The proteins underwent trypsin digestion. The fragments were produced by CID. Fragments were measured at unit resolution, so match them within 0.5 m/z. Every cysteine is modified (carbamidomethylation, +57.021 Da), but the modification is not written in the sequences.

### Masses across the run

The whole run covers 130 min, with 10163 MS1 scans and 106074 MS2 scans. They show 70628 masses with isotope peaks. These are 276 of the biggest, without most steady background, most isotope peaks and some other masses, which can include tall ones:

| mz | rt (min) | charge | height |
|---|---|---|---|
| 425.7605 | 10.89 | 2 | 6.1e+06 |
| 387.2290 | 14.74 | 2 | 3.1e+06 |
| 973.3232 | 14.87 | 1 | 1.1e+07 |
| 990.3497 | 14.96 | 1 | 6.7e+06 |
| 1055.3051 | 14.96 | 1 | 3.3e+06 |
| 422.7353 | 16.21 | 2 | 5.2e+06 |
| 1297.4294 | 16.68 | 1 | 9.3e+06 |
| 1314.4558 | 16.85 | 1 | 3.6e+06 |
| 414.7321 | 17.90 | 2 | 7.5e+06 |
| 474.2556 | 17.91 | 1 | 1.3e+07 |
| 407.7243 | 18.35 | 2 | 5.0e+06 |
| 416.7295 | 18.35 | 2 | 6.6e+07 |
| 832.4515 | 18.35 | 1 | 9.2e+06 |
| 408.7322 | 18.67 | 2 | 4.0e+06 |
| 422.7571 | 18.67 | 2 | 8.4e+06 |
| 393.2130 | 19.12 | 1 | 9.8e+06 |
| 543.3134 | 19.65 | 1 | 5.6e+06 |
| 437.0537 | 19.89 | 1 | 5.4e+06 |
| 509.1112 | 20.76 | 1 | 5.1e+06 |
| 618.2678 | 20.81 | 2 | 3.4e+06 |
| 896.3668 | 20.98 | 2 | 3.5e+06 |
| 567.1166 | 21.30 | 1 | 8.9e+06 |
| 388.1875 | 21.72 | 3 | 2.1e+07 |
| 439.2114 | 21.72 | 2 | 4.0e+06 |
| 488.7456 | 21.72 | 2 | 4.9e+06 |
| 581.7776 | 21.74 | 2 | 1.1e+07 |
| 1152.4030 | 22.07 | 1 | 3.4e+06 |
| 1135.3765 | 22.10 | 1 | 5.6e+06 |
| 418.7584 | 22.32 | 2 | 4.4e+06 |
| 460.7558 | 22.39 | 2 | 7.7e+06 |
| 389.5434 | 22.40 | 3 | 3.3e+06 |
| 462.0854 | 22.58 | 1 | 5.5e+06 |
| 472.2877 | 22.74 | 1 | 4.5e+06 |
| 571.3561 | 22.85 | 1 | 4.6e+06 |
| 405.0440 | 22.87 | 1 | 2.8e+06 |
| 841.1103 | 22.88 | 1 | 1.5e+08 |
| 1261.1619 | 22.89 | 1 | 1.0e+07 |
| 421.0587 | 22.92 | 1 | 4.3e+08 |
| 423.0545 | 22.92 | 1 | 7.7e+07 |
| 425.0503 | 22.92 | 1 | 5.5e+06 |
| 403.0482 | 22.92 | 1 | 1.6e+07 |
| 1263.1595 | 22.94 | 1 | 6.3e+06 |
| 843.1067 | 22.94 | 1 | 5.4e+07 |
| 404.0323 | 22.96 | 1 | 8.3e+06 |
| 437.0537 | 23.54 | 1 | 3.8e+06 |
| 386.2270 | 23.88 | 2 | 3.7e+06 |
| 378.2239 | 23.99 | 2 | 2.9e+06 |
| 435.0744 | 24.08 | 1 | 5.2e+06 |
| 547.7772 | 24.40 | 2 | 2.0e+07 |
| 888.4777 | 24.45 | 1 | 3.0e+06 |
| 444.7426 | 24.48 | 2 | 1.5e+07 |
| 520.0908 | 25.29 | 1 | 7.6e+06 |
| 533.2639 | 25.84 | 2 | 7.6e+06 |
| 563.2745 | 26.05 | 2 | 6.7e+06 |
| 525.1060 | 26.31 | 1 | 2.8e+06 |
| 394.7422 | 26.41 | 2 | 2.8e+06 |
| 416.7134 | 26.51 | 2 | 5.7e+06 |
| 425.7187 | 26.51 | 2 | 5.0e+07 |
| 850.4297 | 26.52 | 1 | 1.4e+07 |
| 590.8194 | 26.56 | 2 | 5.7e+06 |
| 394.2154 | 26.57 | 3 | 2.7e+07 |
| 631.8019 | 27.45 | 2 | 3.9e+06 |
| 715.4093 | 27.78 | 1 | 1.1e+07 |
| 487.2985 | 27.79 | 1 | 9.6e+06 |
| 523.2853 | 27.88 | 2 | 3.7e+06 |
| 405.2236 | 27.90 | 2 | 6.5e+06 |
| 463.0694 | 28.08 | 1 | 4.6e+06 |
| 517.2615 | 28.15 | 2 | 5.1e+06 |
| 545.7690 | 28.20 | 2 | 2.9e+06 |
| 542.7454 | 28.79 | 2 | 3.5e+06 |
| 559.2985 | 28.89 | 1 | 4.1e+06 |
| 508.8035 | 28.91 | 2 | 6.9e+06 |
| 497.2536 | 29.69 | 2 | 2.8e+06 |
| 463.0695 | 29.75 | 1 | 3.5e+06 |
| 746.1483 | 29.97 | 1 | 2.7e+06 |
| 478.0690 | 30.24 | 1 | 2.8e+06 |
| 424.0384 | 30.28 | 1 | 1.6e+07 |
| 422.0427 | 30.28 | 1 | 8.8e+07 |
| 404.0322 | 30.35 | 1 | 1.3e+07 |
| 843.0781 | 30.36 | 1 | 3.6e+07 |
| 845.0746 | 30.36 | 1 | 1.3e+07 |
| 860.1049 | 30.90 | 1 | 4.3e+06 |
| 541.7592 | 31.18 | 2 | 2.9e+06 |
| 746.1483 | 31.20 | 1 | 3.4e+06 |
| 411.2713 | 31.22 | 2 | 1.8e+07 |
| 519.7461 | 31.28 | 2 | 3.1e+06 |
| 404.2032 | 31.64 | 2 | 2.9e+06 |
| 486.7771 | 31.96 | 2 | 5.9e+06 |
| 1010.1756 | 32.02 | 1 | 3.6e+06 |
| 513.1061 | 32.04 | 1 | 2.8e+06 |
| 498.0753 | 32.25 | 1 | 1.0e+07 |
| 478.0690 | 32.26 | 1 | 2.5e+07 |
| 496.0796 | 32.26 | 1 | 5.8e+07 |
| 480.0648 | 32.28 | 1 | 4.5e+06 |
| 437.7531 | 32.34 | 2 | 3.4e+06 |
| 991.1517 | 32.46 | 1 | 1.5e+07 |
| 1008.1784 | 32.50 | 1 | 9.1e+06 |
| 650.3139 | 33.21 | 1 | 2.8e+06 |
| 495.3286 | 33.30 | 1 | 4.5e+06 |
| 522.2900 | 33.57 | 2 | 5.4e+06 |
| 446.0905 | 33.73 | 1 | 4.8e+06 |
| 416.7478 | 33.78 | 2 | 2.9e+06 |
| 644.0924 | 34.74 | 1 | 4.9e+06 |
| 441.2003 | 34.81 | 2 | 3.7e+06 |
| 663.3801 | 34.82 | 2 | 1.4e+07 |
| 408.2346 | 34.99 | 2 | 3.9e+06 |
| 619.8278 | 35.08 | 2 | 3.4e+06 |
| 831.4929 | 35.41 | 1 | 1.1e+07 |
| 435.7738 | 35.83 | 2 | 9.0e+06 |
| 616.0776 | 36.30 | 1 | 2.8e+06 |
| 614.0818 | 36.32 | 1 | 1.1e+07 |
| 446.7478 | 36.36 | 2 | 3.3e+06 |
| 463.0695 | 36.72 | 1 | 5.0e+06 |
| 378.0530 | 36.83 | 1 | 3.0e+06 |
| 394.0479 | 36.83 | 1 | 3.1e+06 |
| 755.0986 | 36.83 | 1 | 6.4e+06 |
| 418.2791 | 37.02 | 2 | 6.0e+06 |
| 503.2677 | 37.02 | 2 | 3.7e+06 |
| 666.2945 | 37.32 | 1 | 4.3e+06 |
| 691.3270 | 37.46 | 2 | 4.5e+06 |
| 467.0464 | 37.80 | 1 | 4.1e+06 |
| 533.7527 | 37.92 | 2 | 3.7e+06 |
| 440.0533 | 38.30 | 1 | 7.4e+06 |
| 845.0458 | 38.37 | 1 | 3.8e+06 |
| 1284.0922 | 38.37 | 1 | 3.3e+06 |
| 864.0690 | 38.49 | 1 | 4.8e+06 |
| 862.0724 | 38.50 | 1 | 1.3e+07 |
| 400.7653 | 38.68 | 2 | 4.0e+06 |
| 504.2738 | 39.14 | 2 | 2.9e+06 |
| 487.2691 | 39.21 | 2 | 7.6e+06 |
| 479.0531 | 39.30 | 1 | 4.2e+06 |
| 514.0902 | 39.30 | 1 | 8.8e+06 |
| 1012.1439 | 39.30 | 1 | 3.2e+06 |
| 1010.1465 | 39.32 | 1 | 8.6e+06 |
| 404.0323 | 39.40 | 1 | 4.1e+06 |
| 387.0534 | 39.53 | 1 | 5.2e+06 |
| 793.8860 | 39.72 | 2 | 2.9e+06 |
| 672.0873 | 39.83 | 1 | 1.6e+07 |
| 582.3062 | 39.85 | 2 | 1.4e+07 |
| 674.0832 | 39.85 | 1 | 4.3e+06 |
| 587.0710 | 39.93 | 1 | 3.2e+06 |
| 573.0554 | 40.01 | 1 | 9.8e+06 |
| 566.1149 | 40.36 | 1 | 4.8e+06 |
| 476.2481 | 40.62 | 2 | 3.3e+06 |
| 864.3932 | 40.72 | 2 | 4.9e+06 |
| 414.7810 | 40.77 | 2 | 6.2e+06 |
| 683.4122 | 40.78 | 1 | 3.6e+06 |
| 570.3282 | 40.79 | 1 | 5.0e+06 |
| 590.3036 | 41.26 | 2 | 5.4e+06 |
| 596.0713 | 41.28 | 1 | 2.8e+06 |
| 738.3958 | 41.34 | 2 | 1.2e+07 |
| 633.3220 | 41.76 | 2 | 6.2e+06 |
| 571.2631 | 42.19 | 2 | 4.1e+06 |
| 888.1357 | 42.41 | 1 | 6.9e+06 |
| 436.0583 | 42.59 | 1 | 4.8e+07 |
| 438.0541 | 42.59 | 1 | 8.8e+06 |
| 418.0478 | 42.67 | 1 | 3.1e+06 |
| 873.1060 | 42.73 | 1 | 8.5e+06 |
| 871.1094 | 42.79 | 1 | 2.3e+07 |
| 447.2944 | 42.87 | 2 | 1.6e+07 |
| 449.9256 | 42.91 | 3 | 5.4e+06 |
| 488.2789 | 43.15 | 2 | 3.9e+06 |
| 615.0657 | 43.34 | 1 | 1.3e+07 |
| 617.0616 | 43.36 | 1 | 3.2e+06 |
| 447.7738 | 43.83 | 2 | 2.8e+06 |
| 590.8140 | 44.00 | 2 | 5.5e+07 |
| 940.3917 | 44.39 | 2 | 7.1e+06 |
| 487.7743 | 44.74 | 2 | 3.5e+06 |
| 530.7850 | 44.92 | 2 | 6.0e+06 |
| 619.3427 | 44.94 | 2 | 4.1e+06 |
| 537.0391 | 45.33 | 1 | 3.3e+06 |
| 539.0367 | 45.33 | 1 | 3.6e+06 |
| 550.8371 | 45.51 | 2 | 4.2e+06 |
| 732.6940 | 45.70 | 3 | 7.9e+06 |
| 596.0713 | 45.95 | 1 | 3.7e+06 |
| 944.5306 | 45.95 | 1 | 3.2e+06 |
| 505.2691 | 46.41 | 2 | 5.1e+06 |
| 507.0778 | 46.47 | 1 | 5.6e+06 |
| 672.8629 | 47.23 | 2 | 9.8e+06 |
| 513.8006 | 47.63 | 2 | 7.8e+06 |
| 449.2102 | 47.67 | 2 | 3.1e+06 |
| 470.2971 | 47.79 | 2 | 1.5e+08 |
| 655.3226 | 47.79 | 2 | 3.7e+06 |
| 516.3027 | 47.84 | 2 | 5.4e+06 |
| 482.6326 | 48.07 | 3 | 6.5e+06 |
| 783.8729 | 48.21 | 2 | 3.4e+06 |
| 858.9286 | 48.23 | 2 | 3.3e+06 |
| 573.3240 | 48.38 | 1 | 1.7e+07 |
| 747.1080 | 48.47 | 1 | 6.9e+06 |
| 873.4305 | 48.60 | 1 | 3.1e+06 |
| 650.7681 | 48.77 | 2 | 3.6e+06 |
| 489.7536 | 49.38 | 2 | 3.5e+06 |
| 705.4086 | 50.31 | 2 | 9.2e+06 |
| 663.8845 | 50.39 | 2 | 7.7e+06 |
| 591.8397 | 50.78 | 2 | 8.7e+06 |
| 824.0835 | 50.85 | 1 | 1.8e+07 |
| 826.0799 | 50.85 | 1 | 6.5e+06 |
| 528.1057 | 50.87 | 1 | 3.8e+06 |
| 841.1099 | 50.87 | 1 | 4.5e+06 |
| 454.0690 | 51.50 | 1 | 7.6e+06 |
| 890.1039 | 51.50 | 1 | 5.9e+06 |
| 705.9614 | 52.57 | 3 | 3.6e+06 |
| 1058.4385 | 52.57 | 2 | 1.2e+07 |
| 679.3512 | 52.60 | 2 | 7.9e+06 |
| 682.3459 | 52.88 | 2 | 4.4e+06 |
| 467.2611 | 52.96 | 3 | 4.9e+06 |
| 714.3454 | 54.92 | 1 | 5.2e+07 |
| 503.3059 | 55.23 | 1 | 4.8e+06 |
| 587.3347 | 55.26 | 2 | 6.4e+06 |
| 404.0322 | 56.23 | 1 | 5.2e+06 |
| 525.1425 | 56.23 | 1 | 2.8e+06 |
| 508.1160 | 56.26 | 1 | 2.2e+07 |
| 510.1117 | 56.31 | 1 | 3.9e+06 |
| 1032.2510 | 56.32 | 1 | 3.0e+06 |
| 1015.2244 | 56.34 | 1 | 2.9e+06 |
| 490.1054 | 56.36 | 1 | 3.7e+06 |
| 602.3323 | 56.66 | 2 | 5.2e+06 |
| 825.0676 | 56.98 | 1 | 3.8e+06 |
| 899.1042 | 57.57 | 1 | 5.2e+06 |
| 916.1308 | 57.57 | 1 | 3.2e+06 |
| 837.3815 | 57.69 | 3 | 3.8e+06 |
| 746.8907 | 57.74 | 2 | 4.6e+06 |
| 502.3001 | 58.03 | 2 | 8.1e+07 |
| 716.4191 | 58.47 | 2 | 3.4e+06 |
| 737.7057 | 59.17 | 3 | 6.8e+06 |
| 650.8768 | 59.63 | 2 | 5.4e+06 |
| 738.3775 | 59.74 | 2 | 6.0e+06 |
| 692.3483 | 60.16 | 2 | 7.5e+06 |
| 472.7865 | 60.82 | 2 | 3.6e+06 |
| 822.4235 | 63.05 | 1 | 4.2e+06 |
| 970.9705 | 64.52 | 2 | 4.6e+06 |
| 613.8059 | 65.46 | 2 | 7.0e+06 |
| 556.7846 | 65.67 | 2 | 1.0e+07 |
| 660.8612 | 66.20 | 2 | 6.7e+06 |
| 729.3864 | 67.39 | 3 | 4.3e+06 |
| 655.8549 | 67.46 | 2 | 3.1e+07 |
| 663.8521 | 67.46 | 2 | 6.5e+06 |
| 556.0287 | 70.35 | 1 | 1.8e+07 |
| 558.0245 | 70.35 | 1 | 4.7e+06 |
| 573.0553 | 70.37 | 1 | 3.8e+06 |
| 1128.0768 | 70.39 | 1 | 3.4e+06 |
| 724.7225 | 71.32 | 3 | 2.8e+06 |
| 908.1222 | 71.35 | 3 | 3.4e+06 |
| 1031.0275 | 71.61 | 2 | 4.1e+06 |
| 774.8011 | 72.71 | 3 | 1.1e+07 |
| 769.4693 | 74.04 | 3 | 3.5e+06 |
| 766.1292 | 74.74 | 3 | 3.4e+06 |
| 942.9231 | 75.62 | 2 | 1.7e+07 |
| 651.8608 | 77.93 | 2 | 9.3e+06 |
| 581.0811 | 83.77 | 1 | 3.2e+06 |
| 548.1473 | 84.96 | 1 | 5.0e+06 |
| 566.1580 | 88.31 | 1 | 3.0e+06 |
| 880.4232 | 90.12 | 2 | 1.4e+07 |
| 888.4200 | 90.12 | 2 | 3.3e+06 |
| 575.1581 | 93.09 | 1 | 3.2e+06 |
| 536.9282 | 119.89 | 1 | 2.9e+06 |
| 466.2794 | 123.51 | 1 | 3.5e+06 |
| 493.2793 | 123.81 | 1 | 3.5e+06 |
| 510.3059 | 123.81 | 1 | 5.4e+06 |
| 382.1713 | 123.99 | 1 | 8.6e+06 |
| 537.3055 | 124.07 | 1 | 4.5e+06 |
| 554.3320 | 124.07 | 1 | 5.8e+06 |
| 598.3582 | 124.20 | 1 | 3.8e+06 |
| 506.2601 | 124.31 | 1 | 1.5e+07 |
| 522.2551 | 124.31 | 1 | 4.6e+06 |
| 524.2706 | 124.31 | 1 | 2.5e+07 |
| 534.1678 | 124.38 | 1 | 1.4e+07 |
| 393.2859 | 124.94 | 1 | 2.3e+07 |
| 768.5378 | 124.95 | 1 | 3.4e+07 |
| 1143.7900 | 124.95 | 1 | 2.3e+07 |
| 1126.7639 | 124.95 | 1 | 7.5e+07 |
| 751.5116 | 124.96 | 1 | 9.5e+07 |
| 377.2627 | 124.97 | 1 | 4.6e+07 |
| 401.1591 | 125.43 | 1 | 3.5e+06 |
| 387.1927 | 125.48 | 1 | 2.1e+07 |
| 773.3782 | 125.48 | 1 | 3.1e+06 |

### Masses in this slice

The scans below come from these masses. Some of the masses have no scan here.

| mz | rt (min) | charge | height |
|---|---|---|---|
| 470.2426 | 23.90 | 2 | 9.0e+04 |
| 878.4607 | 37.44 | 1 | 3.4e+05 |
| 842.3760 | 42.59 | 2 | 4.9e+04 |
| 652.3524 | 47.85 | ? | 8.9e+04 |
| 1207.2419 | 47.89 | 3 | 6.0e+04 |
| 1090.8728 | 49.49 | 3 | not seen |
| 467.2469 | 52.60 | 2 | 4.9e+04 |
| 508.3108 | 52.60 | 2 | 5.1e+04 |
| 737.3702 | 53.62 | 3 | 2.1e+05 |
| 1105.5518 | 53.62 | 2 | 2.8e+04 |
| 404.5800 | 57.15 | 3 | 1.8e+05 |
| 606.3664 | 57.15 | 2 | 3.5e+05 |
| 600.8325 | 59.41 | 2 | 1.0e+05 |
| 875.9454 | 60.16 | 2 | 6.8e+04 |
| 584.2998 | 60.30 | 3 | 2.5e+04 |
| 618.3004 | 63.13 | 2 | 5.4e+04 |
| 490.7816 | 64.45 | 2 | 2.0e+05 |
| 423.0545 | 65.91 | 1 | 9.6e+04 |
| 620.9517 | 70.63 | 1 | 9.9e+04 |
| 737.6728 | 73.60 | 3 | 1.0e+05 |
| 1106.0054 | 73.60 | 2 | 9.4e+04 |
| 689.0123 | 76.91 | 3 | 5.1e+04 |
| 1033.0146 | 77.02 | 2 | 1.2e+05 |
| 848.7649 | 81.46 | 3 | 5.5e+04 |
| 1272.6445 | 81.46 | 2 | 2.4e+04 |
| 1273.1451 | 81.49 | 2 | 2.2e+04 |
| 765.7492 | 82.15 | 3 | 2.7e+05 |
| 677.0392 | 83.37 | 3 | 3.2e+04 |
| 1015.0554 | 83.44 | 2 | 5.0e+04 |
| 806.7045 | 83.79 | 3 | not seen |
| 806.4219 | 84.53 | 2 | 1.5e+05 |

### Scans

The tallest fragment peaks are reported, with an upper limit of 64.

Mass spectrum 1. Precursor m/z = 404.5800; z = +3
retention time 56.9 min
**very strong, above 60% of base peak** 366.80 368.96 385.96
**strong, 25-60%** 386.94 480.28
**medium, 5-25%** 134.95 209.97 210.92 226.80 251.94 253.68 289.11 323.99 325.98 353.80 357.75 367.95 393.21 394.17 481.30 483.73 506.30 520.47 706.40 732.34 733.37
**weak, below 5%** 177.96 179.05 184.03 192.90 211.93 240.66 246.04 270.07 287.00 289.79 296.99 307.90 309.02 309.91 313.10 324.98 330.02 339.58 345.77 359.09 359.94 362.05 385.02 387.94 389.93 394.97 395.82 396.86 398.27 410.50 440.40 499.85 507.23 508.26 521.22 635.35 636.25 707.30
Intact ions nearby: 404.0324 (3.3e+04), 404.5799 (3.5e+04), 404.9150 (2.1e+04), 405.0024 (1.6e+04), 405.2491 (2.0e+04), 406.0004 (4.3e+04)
Candidate: RIPIPELFAR - 99%
What each peak is:
* 246.04 = y2
* 393.21 = y3
* 506.30 = y4
* 635.35 = y5
* 732.34 = y6
* 366.80 = y6 2+
* 270.07 = b2
* 480.28 = b4
* 240.66 = b4 2+
* 706.40 = b6
* 353.80 = b6 2+
* 483.73 = b8 2+
* 357.75 = y6-H2O 2+
* 394.17 = y3 13C
* 481.30 = b4 13C
* 507.23 = y4 13C
* 636.25 = y5 13C
* 707.30 = b6 13C

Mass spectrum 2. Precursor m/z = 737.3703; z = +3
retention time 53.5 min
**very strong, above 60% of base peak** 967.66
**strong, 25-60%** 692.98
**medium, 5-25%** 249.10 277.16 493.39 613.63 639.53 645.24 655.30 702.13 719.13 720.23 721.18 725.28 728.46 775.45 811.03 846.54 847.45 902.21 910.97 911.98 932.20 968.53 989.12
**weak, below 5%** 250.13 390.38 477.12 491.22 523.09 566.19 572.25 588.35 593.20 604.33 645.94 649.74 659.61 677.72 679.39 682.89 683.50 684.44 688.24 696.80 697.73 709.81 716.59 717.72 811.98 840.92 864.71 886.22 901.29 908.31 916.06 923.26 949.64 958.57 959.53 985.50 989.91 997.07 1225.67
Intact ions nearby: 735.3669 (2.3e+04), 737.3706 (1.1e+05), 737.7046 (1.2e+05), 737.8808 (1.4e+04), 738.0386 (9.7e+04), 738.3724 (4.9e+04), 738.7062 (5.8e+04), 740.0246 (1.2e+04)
Candidate: YIIEAANHPTDPEADEILAK - 90%
What each peak is:
* 688.24 = y6
* 985.50 = y9
* 493.39 = y9 2+
* 811.03 = y15 2+
* 846.54 = y16 2+
* 910.97 = y17 2+
* 967.66 = y18 2+
* 277.16 = b2
* 390.38 = b3
* 1225.67 = b11
* 639.53 = y18-H2O 3+
* 249.10 = a2

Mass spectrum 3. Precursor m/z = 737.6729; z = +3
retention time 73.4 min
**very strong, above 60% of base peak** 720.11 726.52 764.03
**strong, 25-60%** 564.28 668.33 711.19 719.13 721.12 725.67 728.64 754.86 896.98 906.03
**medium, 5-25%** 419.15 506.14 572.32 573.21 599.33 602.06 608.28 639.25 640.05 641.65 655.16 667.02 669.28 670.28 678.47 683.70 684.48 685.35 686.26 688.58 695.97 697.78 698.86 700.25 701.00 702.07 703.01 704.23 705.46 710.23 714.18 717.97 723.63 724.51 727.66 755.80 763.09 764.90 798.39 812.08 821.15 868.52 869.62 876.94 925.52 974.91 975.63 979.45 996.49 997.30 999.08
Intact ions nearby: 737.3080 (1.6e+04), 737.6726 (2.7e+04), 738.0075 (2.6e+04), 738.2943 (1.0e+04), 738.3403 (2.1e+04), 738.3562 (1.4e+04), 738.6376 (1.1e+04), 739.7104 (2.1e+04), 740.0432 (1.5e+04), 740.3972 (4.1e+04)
Candidate: ESALGNIPTIAFCDTDSPM[+15.9949]R - 90%
What each peak is:
* 419.15 = y3
* 506.14 = y4
* 997.30 = y8
* 764.03 = y13 2+
* 906.03 = y16 2+
* 572.32 = b6
* 685.35 = b7
* 996.49 = b10
* 896.98 = b17 2+
* 608.28 = y10 2+ or b12 2+

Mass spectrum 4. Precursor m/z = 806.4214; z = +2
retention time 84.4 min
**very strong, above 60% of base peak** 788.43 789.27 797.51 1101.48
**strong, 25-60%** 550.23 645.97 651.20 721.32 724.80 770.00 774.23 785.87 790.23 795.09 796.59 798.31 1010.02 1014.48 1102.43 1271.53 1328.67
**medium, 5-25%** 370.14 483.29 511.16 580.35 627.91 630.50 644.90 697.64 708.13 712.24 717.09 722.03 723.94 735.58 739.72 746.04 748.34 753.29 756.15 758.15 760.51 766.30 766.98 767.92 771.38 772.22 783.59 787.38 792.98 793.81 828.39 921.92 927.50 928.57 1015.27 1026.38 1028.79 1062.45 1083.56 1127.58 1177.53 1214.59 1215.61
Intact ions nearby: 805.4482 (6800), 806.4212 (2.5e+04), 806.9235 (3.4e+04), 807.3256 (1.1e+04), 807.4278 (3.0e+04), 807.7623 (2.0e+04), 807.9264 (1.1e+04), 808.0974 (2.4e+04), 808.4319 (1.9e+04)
Candidate: LGIGGLSSEFTDIFR - 99%
What each peak is:
* 550.23 = y4
* 651.20 = y5
* 927.50 = y7
* 1014.48 = y8
* 1101.48 = y9
* 1214.59 = y10
* 1271.53 = y11
* 1328.67 = y12
* 721.32 = y13 2+
* 511.16 = b6
* 1062.45 = b11
* 1177.53 = b12
* 580.35 = b7-H2O
* 370.14 = a5
* 483.29 = a6
* 797.51 = parent-H2O 2+
* 928.57 = y7 13C
* 1102.43 = y9 13C

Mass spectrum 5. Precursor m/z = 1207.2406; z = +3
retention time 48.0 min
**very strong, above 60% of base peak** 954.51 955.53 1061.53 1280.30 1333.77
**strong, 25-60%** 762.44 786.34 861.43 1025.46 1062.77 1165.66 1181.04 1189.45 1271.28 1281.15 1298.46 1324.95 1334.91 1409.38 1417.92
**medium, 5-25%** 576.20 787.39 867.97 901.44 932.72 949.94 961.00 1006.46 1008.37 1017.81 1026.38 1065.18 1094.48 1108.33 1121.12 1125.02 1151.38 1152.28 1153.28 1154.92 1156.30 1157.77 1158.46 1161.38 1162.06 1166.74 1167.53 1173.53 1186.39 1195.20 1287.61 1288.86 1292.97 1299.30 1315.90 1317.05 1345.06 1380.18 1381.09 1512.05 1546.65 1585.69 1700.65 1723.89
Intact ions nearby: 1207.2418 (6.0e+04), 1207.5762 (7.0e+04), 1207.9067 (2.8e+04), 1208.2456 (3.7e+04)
Candidate: RPPNPTVVAEPEGTTNGTTN[+0.9840]GDDSGEAPAPLTTAQR - 60%; or RPPNPTVVAEPEGTTN[+0.9840]GTTNGDDSGEAPAPLTTAQR - 25%
What each peak is, assuming the first:
* 576.20 = y5
* 786.34 = y7
* 954.51 = y9
* 1025.46 = y10
* 1585.69 = y16
* 1700.65 = y17
* 1280.30 = y26 2+
* 1345.06 = y27 2+
* 1380.18 = y28 2+
* 762.44 = b7
* 861.43 = b8
* 1061.53 = b10
* 1287.61 = b12
* 1546.65 = b15
* 1017.81 = b20 2+
* 1161.38 = b23 2+
* 1333.77 = b27 2+
* 1417.92 = b29 2+
* 1298.46 = y13 or b26 2+
* 787.39 = y7 13C
* 955.53 = y9 13C
* 1026.38 = y10 13C

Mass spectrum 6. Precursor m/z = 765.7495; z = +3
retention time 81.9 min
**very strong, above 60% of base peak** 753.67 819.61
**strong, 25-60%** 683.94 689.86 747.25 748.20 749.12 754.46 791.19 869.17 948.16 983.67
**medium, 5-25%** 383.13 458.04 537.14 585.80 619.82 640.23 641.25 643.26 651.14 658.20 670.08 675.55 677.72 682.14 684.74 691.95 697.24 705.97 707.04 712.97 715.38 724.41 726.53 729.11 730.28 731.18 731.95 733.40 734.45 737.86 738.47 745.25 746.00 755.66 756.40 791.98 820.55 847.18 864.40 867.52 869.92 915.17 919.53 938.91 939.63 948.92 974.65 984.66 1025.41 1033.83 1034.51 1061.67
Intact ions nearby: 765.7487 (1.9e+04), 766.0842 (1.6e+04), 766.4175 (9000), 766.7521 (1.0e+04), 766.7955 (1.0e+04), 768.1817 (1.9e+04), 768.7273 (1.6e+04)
Candidate: DLTAGTVGGIANLVVGHPFDTIK - 90%
What each peak is:
* 705.97 = y13 2+
* 791.19 = y15 2+
* 819.61 = y16 2+
* 869.17 = y17 2+
* 919.53 = y18 2+
* 948.16 = y19 2+
* 983.67 = y20 2+
* 1034.51 = y21 2+
* 689.86 = y21 3+
* 658.20 = b7
* 715.38 = b8
* 383.13 = b4-H2O
* 640.23 = b7-H2O
* 867.52 = b10-H2O
* 641.25 = b7-H2O 13C

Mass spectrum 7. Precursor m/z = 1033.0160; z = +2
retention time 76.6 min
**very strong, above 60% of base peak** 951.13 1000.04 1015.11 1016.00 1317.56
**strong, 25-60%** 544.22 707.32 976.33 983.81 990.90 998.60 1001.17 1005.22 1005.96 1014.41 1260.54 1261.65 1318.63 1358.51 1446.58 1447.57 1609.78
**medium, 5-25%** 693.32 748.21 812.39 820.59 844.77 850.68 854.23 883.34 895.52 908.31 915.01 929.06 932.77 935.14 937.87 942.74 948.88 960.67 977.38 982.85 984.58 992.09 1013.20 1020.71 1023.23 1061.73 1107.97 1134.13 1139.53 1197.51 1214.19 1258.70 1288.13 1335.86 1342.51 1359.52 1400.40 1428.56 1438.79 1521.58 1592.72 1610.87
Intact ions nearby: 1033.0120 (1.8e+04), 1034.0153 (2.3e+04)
Candidate: VENLYEGPLDDIYANAIR - 99%
What each peak is:
* 544.22 = y5
* 707.32 = y6
* 1260.54 = y11
* 1317.56 = y12
* 1446.58 = y13
* 1609.78 = y14
* 983.81 = y17 2+
* 748.21 = b6
* 1358.51 = b12
* 1521.58 = b13
* 1592.72 = b14
* 1428.56 = y13-H2O
* 1261.65 = y11 13C
* 1318.63 = y12 13C
* 1359.52 = b12 13C
* 1447.57 = y13 13C
* 1610.87 = y14 13C

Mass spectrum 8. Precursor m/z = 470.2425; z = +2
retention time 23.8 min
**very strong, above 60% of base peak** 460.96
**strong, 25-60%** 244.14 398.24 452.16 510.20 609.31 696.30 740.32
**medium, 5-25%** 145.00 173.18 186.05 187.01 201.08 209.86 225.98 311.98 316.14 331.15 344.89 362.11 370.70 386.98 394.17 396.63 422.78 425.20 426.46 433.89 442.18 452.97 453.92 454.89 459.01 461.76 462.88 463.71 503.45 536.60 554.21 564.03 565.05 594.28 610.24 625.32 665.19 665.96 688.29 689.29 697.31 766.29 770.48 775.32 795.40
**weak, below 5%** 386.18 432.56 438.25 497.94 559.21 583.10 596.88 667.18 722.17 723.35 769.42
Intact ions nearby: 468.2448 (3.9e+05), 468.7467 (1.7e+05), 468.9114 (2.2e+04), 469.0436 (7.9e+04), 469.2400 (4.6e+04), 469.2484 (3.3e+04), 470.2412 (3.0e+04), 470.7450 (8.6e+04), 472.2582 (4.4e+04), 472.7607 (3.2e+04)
Candidate: GSVSVEYAK - 99%
What each peak is:
* 510.20 = y4
* 609.31 = y5
* 696.30 = y6
* 795.40 = y7
* 398.24 = y7 2+
* 145.00 = b2
* 244.14 = b3
* 331.15 = b4
* 559.21 = b6
* 722.17 = b7
* 201.08 = y2-NH3
* 775.32 = b8-H2O
* 460.96 = parent-H2O 2+
* 610.24 = y5 13C
* 697.31 = y6 13C

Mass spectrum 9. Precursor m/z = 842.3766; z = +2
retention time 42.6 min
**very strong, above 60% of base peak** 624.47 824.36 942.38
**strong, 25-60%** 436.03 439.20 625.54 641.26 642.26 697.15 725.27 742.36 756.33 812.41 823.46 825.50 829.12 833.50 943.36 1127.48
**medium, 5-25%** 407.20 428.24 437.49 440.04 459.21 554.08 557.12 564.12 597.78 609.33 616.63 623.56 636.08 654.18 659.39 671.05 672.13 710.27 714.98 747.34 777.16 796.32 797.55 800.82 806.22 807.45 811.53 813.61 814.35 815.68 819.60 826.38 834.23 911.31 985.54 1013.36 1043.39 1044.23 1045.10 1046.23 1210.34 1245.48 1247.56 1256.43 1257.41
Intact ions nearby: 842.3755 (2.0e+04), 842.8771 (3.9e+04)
Candidate: GQELENAVSDSDYTR - 99%
What each peak is:
* 439.20 = y3
* 641.26 = y5
* 756.33 = y6
* 942.38 = y8
* 1013.36 = y9
* 1127.48 = y10
* 1256.43 = y11
* 428.24 = b4
* 557.12 = b5
* 742.36 = b7
* 1043.39 = b10
* 1245.48 = b12
* 654.18 = b6-NH3
* 725.27 = b7-NH3
* 823.46 = b8-H2O
* 824.36 = b8-NH3
* 833.50 = parent-H2O 2+
* 440.04 = y3 13C
* 642.26 = y5 13C
* 825.50 = b8-NH3 13C
* 943.36 = y8 13C

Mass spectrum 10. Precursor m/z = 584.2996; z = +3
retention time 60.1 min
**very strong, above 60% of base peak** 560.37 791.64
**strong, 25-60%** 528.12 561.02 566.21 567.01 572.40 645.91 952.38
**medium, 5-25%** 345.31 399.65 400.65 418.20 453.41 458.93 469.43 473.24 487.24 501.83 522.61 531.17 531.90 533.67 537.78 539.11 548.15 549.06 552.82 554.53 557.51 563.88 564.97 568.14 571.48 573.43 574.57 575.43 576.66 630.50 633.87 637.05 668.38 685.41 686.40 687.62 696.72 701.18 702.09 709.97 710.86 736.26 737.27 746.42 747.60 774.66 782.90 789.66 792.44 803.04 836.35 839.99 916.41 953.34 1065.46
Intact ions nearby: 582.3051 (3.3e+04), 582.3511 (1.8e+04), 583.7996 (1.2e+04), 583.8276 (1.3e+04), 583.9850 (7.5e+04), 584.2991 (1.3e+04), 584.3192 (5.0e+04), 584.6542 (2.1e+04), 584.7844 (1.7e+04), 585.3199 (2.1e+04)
Candidate: TAESSFLVDDAQAGVLK - 90%
What each peak is:
* 487.24 = y5
* 916.41 = y9
* 458.93 = y9 2+
* 736.26 = b7
* 418.20 = b8 2+
* 1065.46 = b10
* 696.72 = b14 2+
* 746.42 = b15 2+
* 803.04 = b16 2+
* 668.38 = b13 2+ or y7-H2O

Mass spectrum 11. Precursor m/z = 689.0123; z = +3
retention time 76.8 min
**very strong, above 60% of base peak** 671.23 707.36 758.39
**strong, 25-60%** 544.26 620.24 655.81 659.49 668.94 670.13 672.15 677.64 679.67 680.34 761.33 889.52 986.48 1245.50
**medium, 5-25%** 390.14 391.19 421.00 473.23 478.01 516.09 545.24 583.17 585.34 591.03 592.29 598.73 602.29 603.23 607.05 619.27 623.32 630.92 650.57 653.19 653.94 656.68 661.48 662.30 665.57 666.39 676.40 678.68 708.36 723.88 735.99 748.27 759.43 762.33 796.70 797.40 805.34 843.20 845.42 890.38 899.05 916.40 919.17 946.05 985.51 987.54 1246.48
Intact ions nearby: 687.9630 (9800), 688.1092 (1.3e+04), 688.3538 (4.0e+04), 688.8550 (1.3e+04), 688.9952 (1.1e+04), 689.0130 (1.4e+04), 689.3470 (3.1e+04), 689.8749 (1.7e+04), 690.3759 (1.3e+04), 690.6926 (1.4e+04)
Same neutral mass as scan 7, in a different charge state and at about the same time. The peaks in common include scan 7's b6, y5 and y6.
Candidate: VENLYEGPLDDIYANAIR - 90%
What each peak is:
* 473.23 = y4
* 544.26 = y5
* 707.36 = y6
* 630.92 = y11 2+
* 659.49 = y12 2+
* 723.88 = y13 2+
* 919.17 = y16 2+
* 619.27 = b5
* 748.27 = b6
* 1245.50 = b11
* 623.32 = b11 2+
* 679.67 = b12 2+
* 761.33 = b13 2+
* 889.52 = b16 2+
* 946.05 = b17 2+
* 602.29 = b5-NH3
* 805.34 = b7 or y14 2+
* 545.24 = y5 13C
* 708.36 = y6 13C
* 1246.48 = b11 13C

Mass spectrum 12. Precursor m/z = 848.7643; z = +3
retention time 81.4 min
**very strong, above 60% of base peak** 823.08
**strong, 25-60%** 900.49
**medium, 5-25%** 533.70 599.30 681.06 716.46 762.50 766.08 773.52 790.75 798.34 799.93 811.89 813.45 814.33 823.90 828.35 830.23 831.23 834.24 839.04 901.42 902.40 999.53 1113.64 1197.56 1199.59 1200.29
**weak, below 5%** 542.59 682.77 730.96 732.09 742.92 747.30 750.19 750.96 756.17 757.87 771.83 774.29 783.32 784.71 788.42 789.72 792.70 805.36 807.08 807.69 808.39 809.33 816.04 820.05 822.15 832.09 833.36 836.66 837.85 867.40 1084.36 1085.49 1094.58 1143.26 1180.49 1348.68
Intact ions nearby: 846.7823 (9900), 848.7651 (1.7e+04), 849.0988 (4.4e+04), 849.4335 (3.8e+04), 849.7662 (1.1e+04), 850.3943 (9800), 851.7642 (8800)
Candidate: NPDDNTQVSLIYANVSPDDILLK - 90%
What each peak is:
* 813.45 = y7
* 900.49 = y8
* 999.53 = y9
* 1113.64 = y10
* 730.96 = y13 2+
* 831.23 = y15 2+
* 1197.56 = b11
* 599.30 = b11 2+
* 681.06 = b12 2+
* 823.08 = b15 2+
* 1199.59 = b22 2+
* 716.46 = y6 or b13 2+
* 814.33 = y7 13C
* 901.42 = y8 13C

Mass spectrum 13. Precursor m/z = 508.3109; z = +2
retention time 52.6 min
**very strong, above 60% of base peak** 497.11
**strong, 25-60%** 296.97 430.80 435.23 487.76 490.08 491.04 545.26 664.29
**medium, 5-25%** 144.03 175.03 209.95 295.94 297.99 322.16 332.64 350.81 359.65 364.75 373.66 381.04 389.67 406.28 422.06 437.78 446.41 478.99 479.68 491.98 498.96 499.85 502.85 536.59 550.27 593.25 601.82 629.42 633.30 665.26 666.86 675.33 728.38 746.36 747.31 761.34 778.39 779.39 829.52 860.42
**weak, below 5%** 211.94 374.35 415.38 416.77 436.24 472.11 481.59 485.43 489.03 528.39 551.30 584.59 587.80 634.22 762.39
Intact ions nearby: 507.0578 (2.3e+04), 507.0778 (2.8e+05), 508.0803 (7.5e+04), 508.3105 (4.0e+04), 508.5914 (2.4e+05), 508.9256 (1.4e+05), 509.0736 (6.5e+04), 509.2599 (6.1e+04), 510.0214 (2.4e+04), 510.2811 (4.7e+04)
Candidate: VSTVLEVLR - 90%
What each peak is:
* 175.03 = y1
* 829.52 = y7
* 415.38 = y7 2+

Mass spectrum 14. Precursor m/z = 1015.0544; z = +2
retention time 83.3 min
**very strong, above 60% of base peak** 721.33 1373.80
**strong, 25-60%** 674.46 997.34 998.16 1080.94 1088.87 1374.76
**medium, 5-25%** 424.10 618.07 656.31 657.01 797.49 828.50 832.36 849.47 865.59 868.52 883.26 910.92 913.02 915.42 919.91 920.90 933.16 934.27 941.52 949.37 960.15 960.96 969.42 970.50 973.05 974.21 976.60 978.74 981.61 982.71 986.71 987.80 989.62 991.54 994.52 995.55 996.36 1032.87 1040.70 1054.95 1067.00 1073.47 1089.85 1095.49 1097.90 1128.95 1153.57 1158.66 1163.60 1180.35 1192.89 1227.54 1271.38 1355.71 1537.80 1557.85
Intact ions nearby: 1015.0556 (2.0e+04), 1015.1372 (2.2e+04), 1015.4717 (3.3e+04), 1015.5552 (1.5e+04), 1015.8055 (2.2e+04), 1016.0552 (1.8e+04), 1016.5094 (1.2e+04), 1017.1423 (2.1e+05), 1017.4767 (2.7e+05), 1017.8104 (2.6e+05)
Candidate: AVDSVALPIYQVVPELGMK - 90%
What each peak is:
* 674.46 = y6
* 1163.60 = y10
* 1373.80 = y12
* 1557.85 = y14
* 656.31 = b7
* 1355.71 = b13
* 1374.76 = y12 13C

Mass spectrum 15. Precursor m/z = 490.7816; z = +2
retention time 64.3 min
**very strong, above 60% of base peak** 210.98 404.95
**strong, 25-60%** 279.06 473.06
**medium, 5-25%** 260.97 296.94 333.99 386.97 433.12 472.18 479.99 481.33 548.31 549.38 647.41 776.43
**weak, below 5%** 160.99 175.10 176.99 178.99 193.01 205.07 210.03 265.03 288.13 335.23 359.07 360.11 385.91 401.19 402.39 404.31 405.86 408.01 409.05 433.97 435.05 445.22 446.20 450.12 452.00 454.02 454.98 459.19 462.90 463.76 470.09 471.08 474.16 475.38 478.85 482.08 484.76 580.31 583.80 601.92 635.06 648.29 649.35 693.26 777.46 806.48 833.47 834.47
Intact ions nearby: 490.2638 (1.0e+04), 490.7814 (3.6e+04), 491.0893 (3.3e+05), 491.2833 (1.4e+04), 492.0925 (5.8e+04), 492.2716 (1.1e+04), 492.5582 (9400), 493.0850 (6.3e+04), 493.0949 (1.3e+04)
Candidate: FGEVFLLR - 90%
What each peak is:
* 288.13 = y2
* 401.19 = y3
* 548.31 = y4
* 647.41 = y5
* 776.43 = y6
* 833.47 = y7
* 205.07 = b2
* 333.99 = b3
* 433.12 = b4
* 693.26 = b6
* 806.48 = b7
* 433.97 = b4 13C
* 549.38 = y4 13C
* 648.29 = y5 13C
* 777.46 = y6 13C
* 834.47 = y7 13C

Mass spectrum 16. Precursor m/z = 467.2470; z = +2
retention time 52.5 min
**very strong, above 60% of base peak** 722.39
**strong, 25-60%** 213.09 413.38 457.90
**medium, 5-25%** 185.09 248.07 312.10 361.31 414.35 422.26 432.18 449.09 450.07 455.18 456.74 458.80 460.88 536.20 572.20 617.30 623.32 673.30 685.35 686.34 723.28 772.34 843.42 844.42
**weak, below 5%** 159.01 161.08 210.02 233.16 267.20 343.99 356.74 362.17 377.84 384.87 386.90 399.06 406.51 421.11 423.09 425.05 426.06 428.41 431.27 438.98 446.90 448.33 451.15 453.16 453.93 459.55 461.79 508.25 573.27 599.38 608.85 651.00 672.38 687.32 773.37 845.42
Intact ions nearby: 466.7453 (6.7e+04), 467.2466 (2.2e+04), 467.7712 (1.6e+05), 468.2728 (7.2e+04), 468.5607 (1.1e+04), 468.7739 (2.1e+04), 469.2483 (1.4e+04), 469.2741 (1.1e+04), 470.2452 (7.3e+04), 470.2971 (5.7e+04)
Candidate: APGQAFLSAA via the M+1 peak - 99%
What each peak is:
* 161.08 = y2
* 248.07 = y3
* 361.31 = y4
* 508.25 = y5
* 572.20 = b6
* 685.35 = b7
* 772.34 = b8
* 843.42 = b9
* 457.90 = parent-H2O 2+
* 362.17 = y4 13C
* 573.27 = b6 13C
* 686.34 = b7 13C
* 773.37 = b8 13C

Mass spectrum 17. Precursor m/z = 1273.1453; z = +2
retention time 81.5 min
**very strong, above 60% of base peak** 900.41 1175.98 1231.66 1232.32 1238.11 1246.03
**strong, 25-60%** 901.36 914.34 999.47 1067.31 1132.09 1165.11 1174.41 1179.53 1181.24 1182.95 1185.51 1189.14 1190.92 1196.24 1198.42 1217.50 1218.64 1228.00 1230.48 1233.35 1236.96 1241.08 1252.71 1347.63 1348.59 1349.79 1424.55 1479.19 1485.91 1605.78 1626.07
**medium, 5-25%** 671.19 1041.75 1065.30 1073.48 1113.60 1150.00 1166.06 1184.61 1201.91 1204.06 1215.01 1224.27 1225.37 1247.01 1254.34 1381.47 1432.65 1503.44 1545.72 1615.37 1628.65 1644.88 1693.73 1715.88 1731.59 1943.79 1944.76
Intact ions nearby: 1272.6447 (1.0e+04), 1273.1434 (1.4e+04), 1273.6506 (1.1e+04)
Candidate: NPDDNTQVSLIYANVSPDDILLK via the M+1 peak - 85%
What each peak is:
* 900.41 = y8
* 999.47 = y9
* 1113.60 = y10
* 1184.61 = y11
* 1347.63 = y12
* 1545.72 = b14
* 1644.88 = b15
* 1731.59 = b16
* 1943.79 = b18
* 1067.31 = b10-NH3
* 1179.53 = b11-H2O
* 901.36 = y8 13C
* 1348.59 = y12 13C
* 1944.76 = b18 13C

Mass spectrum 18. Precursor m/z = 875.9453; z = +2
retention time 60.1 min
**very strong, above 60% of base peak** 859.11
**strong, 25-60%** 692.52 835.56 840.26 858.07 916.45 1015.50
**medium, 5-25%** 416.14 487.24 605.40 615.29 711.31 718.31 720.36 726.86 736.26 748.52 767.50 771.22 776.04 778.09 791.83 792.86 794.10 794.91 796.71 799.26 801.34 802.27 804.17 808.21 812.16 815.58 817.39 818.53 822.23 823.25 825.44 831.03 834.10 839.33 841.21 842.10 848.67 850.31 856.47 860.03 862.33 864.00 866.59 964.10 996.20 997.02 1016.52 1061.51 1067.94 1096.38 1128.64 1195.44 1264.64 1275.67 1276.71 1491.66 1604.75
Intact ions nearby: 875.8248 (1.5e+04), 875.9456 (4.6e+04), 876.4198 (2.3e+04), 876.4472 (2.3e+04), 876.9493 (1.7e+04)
The same neutral mass as scan 10, at another charge and at about the same time. The peaks in common include that scan's b7, y5 and y9.
Candidate: TAESSFLVDDAQAGVLK - 99%
What each peak is:
* 416.14 = y4
* 487.24 = y5
* 615.29 = y6
* 801.34 = y8
* 916.45 = y9
* 1015.50 = y10
* 1128.64 = y11
* 1275.67 = y12
* 825.44 = y16 2+
* 736.26 = b7
* 1264.64 = b12
* 1491.66 = b15
* 1604.75 = b16
* 718.31 = b7-H2O
* 817.39 = b8-H2O
* 802.27 = y8 13C
* 818.53 = b8-H2O 13C
* 1016.52 = y10 13C
* 1276.71 = y12 13C

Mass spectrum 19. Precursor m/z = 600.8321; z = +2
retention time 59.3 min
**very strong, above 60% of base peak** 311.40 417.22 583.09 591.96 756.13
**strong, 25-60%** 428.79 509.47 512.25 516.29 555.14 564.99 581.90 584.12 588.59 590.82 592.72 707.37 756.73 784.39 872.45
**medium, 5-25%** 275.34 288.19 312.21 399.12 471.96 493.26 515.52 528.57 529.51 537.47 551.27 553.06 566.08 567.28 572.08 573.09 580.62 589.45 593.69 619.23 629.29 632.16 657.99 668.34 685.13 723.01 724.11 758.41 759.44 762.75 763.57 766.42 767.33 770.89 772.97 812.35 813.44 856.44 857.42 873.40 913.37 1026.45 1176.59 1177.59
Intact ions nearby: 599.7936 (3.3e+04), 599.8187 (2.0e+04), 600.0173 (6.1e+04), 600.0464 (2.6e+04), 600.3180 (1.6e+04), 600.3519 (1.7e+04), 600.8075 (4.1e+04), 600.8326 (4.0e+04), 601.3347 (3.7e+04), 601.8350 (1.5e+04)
Candidate: GSALNELVELR - 99%
What each peak is:
* 288.19 = y2
* 417.22 = y3
* 516.29 = y4
* 629.29 = y5
* 758.41 = y6
* 872.45 = y7
* 493.26 = y8 2+
* 784.39 = b8
* 913.37 = b9
* 1026.45 = b10
* 555.14 = b6-NH3
* 668.34 = b7-NH3
* 766.42 = b8-H2O
* 767.33 = b8-NH3
* 591.96 = parent-H2O 2+
* 759.44 = y6 13C
* 873.40 = y7 13C

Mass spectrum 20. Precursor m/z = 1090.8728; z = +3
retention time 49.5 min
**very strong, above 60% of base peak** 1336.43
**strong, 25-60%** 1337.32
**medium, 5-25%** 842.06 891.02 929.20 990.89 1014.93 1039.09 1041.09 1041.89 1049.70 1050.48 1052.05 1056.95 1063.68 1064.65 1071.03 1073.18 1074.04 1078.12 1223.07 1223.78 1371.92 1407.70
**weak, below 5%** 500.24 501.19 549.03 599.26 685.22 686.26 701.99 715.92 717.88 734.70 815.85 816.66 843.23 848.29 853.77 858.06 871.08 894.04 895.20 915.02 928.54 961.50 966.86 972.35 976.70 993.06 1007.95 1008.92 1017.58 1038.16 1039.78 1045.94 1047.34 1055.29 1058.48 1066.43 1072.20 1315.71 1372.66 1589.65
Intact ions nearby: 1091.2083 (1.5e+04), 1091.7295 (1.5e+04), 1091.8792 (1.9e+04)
Candidate: VEVEAAPEPEAAQPAVPAAEPEAPAKDVTEEK via the M+1 peak - 45%
What each peak is:
* 848.29 = y7
* 1039.09 = y20 2+
* 1223.07 = y24 2+
* 1336.43 = y26 2+
* 1371.92 = y27 2+
* 1014.93 = y30 3+
* 599.26 = b6

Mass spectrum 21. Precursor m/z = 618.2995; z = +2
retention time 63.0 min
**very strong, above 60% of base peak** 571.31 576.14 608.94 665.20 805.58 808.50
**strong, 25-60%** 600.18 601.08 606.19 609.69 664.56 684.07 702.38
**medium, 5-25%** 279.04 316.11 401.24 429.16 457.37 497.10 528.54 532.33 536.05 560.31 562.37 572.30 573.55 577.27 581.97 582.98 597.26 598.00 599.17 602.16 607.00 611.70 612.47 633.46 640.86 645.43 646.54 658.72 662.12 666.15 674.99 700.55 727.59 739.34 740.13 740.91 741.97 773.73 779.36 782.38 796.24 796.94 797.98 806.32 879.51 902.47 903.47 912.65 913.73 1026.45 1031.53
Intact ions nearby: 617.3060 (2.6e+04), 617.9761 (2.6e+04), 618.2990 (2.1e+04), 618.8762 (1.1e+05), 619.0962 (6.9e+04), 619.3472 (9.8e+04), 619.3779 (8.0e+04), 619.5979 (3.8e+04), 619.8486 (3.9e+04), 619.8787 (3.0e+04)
Candidate: LVPFNPAYEDA - 98%
What each peak is:
* 497.10 = y4
* 665.20 = y6
* 779.36 = y7
* 457.37 = b4
* 571.31 = b5
* 739.34 = b7
* 902.47 = b8
* 1031.53 = b9
* 316.11 = y3-H2O
* 608.94 = parent-H2O 2+
* 572.30 = b5 13C
* 666.15 = y6 13C
* 903.47 = b8 13C

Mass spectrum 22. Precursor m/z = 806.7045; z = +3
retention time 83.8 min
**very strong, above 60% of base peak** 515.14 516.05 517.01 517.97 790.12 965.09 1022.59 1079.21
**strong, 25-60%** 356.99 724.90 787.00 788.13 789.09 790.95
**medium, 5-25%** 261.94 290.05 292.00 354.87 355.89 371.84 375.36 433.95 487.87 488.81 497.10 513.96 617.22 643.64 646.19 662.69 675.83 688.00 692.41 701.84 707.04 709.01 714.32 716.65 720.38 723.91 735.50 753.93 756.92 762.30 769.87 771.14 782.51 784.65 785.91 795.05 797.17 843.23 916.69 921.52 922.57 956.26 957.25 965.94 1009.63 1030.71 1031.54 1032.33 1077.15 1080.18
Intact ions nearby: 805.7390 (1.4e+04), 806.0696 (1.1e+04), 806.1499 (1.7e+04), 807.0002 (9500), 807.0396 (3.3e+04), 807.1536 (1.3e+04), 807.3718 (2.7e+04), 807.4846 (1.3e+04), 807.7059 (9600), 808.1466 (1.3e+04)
Candidate: FNLDPFSEHNDADLWEALER - 90%
What each peak is:
* 617.22 = y5
* 843.23 = y14 2+
* 965.09 = y16 2+
* 1022.59 = y17 2+
* 1079.21 = y18 2+
* 261.94 = b2
* 375.36 = b3
* 916.69 = y15 2+ or y7

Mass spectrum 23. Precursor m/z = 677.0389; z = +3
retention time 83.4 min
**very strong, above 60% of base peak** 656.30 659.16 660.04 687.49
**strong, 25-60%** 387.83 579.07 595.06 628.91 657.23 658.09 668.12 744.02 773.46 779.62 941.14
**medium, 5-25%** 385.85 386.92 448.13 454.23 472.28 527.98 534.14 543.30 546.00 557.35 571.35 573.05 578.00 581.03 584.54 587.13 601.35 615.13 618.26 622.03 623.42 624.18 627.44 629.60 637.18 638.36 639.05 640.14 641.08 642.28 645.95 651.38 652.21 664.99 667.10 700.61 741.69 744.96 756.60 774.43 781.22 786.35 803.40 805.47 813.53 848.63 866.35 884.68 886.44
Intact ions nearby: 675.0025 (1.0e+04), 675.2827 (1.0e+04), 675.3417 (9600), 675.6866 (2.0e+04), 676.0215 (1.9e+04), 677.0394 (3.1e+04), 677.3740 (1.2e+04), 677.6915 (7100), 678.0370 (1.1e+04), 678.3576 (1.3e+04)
Candidate: AVDSVALPIYQVVPELGMK - 90%
What each peak is:
* 448.13 = y4
* 773.46 = y7
* 639.05 = y11 2+
* 687.49 = y12 2+
* 744.02 = y13 2+
* 779.62 = y14 2+
* 472.28 = b5
* 543.30 = b6
* 656.30 = b7
* 866.35 = b9
* 579.07 = b11 2+
* 628.91 = b12 2+
* 454.23 = b5-H2O
* 657.23 = b7 13C
* 774.43 = y7 13C

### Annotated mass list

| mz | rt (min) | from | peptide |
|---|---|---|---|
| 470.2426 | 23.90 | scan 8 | GSVSVEYAK |
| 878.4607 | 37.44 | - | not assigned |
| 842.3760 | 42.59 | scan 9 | GQELENAVSDSDYTR |
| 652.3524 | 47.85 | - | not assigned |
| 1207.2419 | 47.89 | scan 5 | RPPNPTVVAEPEGTTNGTTN[+0.9840]GDDSGEAPAPLTTAQR (site uncertain) |
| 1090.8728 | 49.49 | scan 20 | VEVEAAPEPEAAQPAVPAAEPEAPAKDVTEEK via the M+1 peak (only a guess) |
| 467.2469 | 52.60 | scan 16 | APGQAFLSAA via the M+1 peak |
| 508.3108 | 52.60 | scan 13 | VSTVLEVLR |
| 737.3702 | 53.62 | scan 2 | YIIEAANHPTDPEADEILAK |
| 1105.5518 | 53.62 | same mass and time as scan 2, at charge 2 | YIIEAANHPTDPEADEILAK |
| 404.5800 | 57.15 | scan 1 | RIPIPELFAR |
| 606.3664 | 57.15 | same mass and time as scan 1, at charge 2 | RIPIPELFAR |
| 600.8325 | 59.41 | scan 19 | GSALNELVELR |
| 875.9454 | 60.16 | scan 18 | TAESSFLVDDAQAGVLK |
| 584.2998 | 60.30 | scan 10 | TAESSFLVDDAQAGVLK |
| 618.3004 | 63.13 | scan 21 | LVPFNPAYEDA |
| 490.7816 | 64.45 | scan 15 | FGEVFLLR |
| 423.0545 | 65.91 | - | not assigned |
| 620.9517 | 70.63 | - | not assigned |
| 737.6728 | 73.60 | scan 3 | ESALGNIPTIAFCDTDSPM[+15.9949]R |
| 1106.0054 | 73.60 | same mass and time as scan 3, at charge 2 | ESALGNIPTIAFCDTDSPM[+15.9949]R |
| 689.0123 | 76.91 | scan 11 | VENLYEGPLDDIYANAIR |
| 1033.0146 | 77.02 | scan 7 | VENLYEGPLDDIYANAIR |
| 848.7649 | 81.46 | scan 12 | NPDDNTQVSLIYANVSPDDILLK |
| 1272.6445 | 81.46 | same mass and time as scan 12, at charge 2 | NPDDNTQVSLIYANVSPDDILLK |
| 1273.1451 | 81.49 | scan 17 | NPDDNTQVSLIYANVSPDDILLK via the M+1 peak |
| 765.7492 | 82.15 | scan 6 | DLTAGTVGGIANLVVGHPFDTIK |
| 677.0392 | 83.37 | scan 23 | AVDSVALPIYQVVPELGMK |
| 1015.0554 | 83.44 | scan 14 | AVDSVALPIYQVVPELGMK |
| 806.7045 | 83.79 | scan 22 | FNLDPFSEHNDADLWEALER |
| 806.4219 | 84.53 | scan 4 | LGIGGLSSEFTDIFR |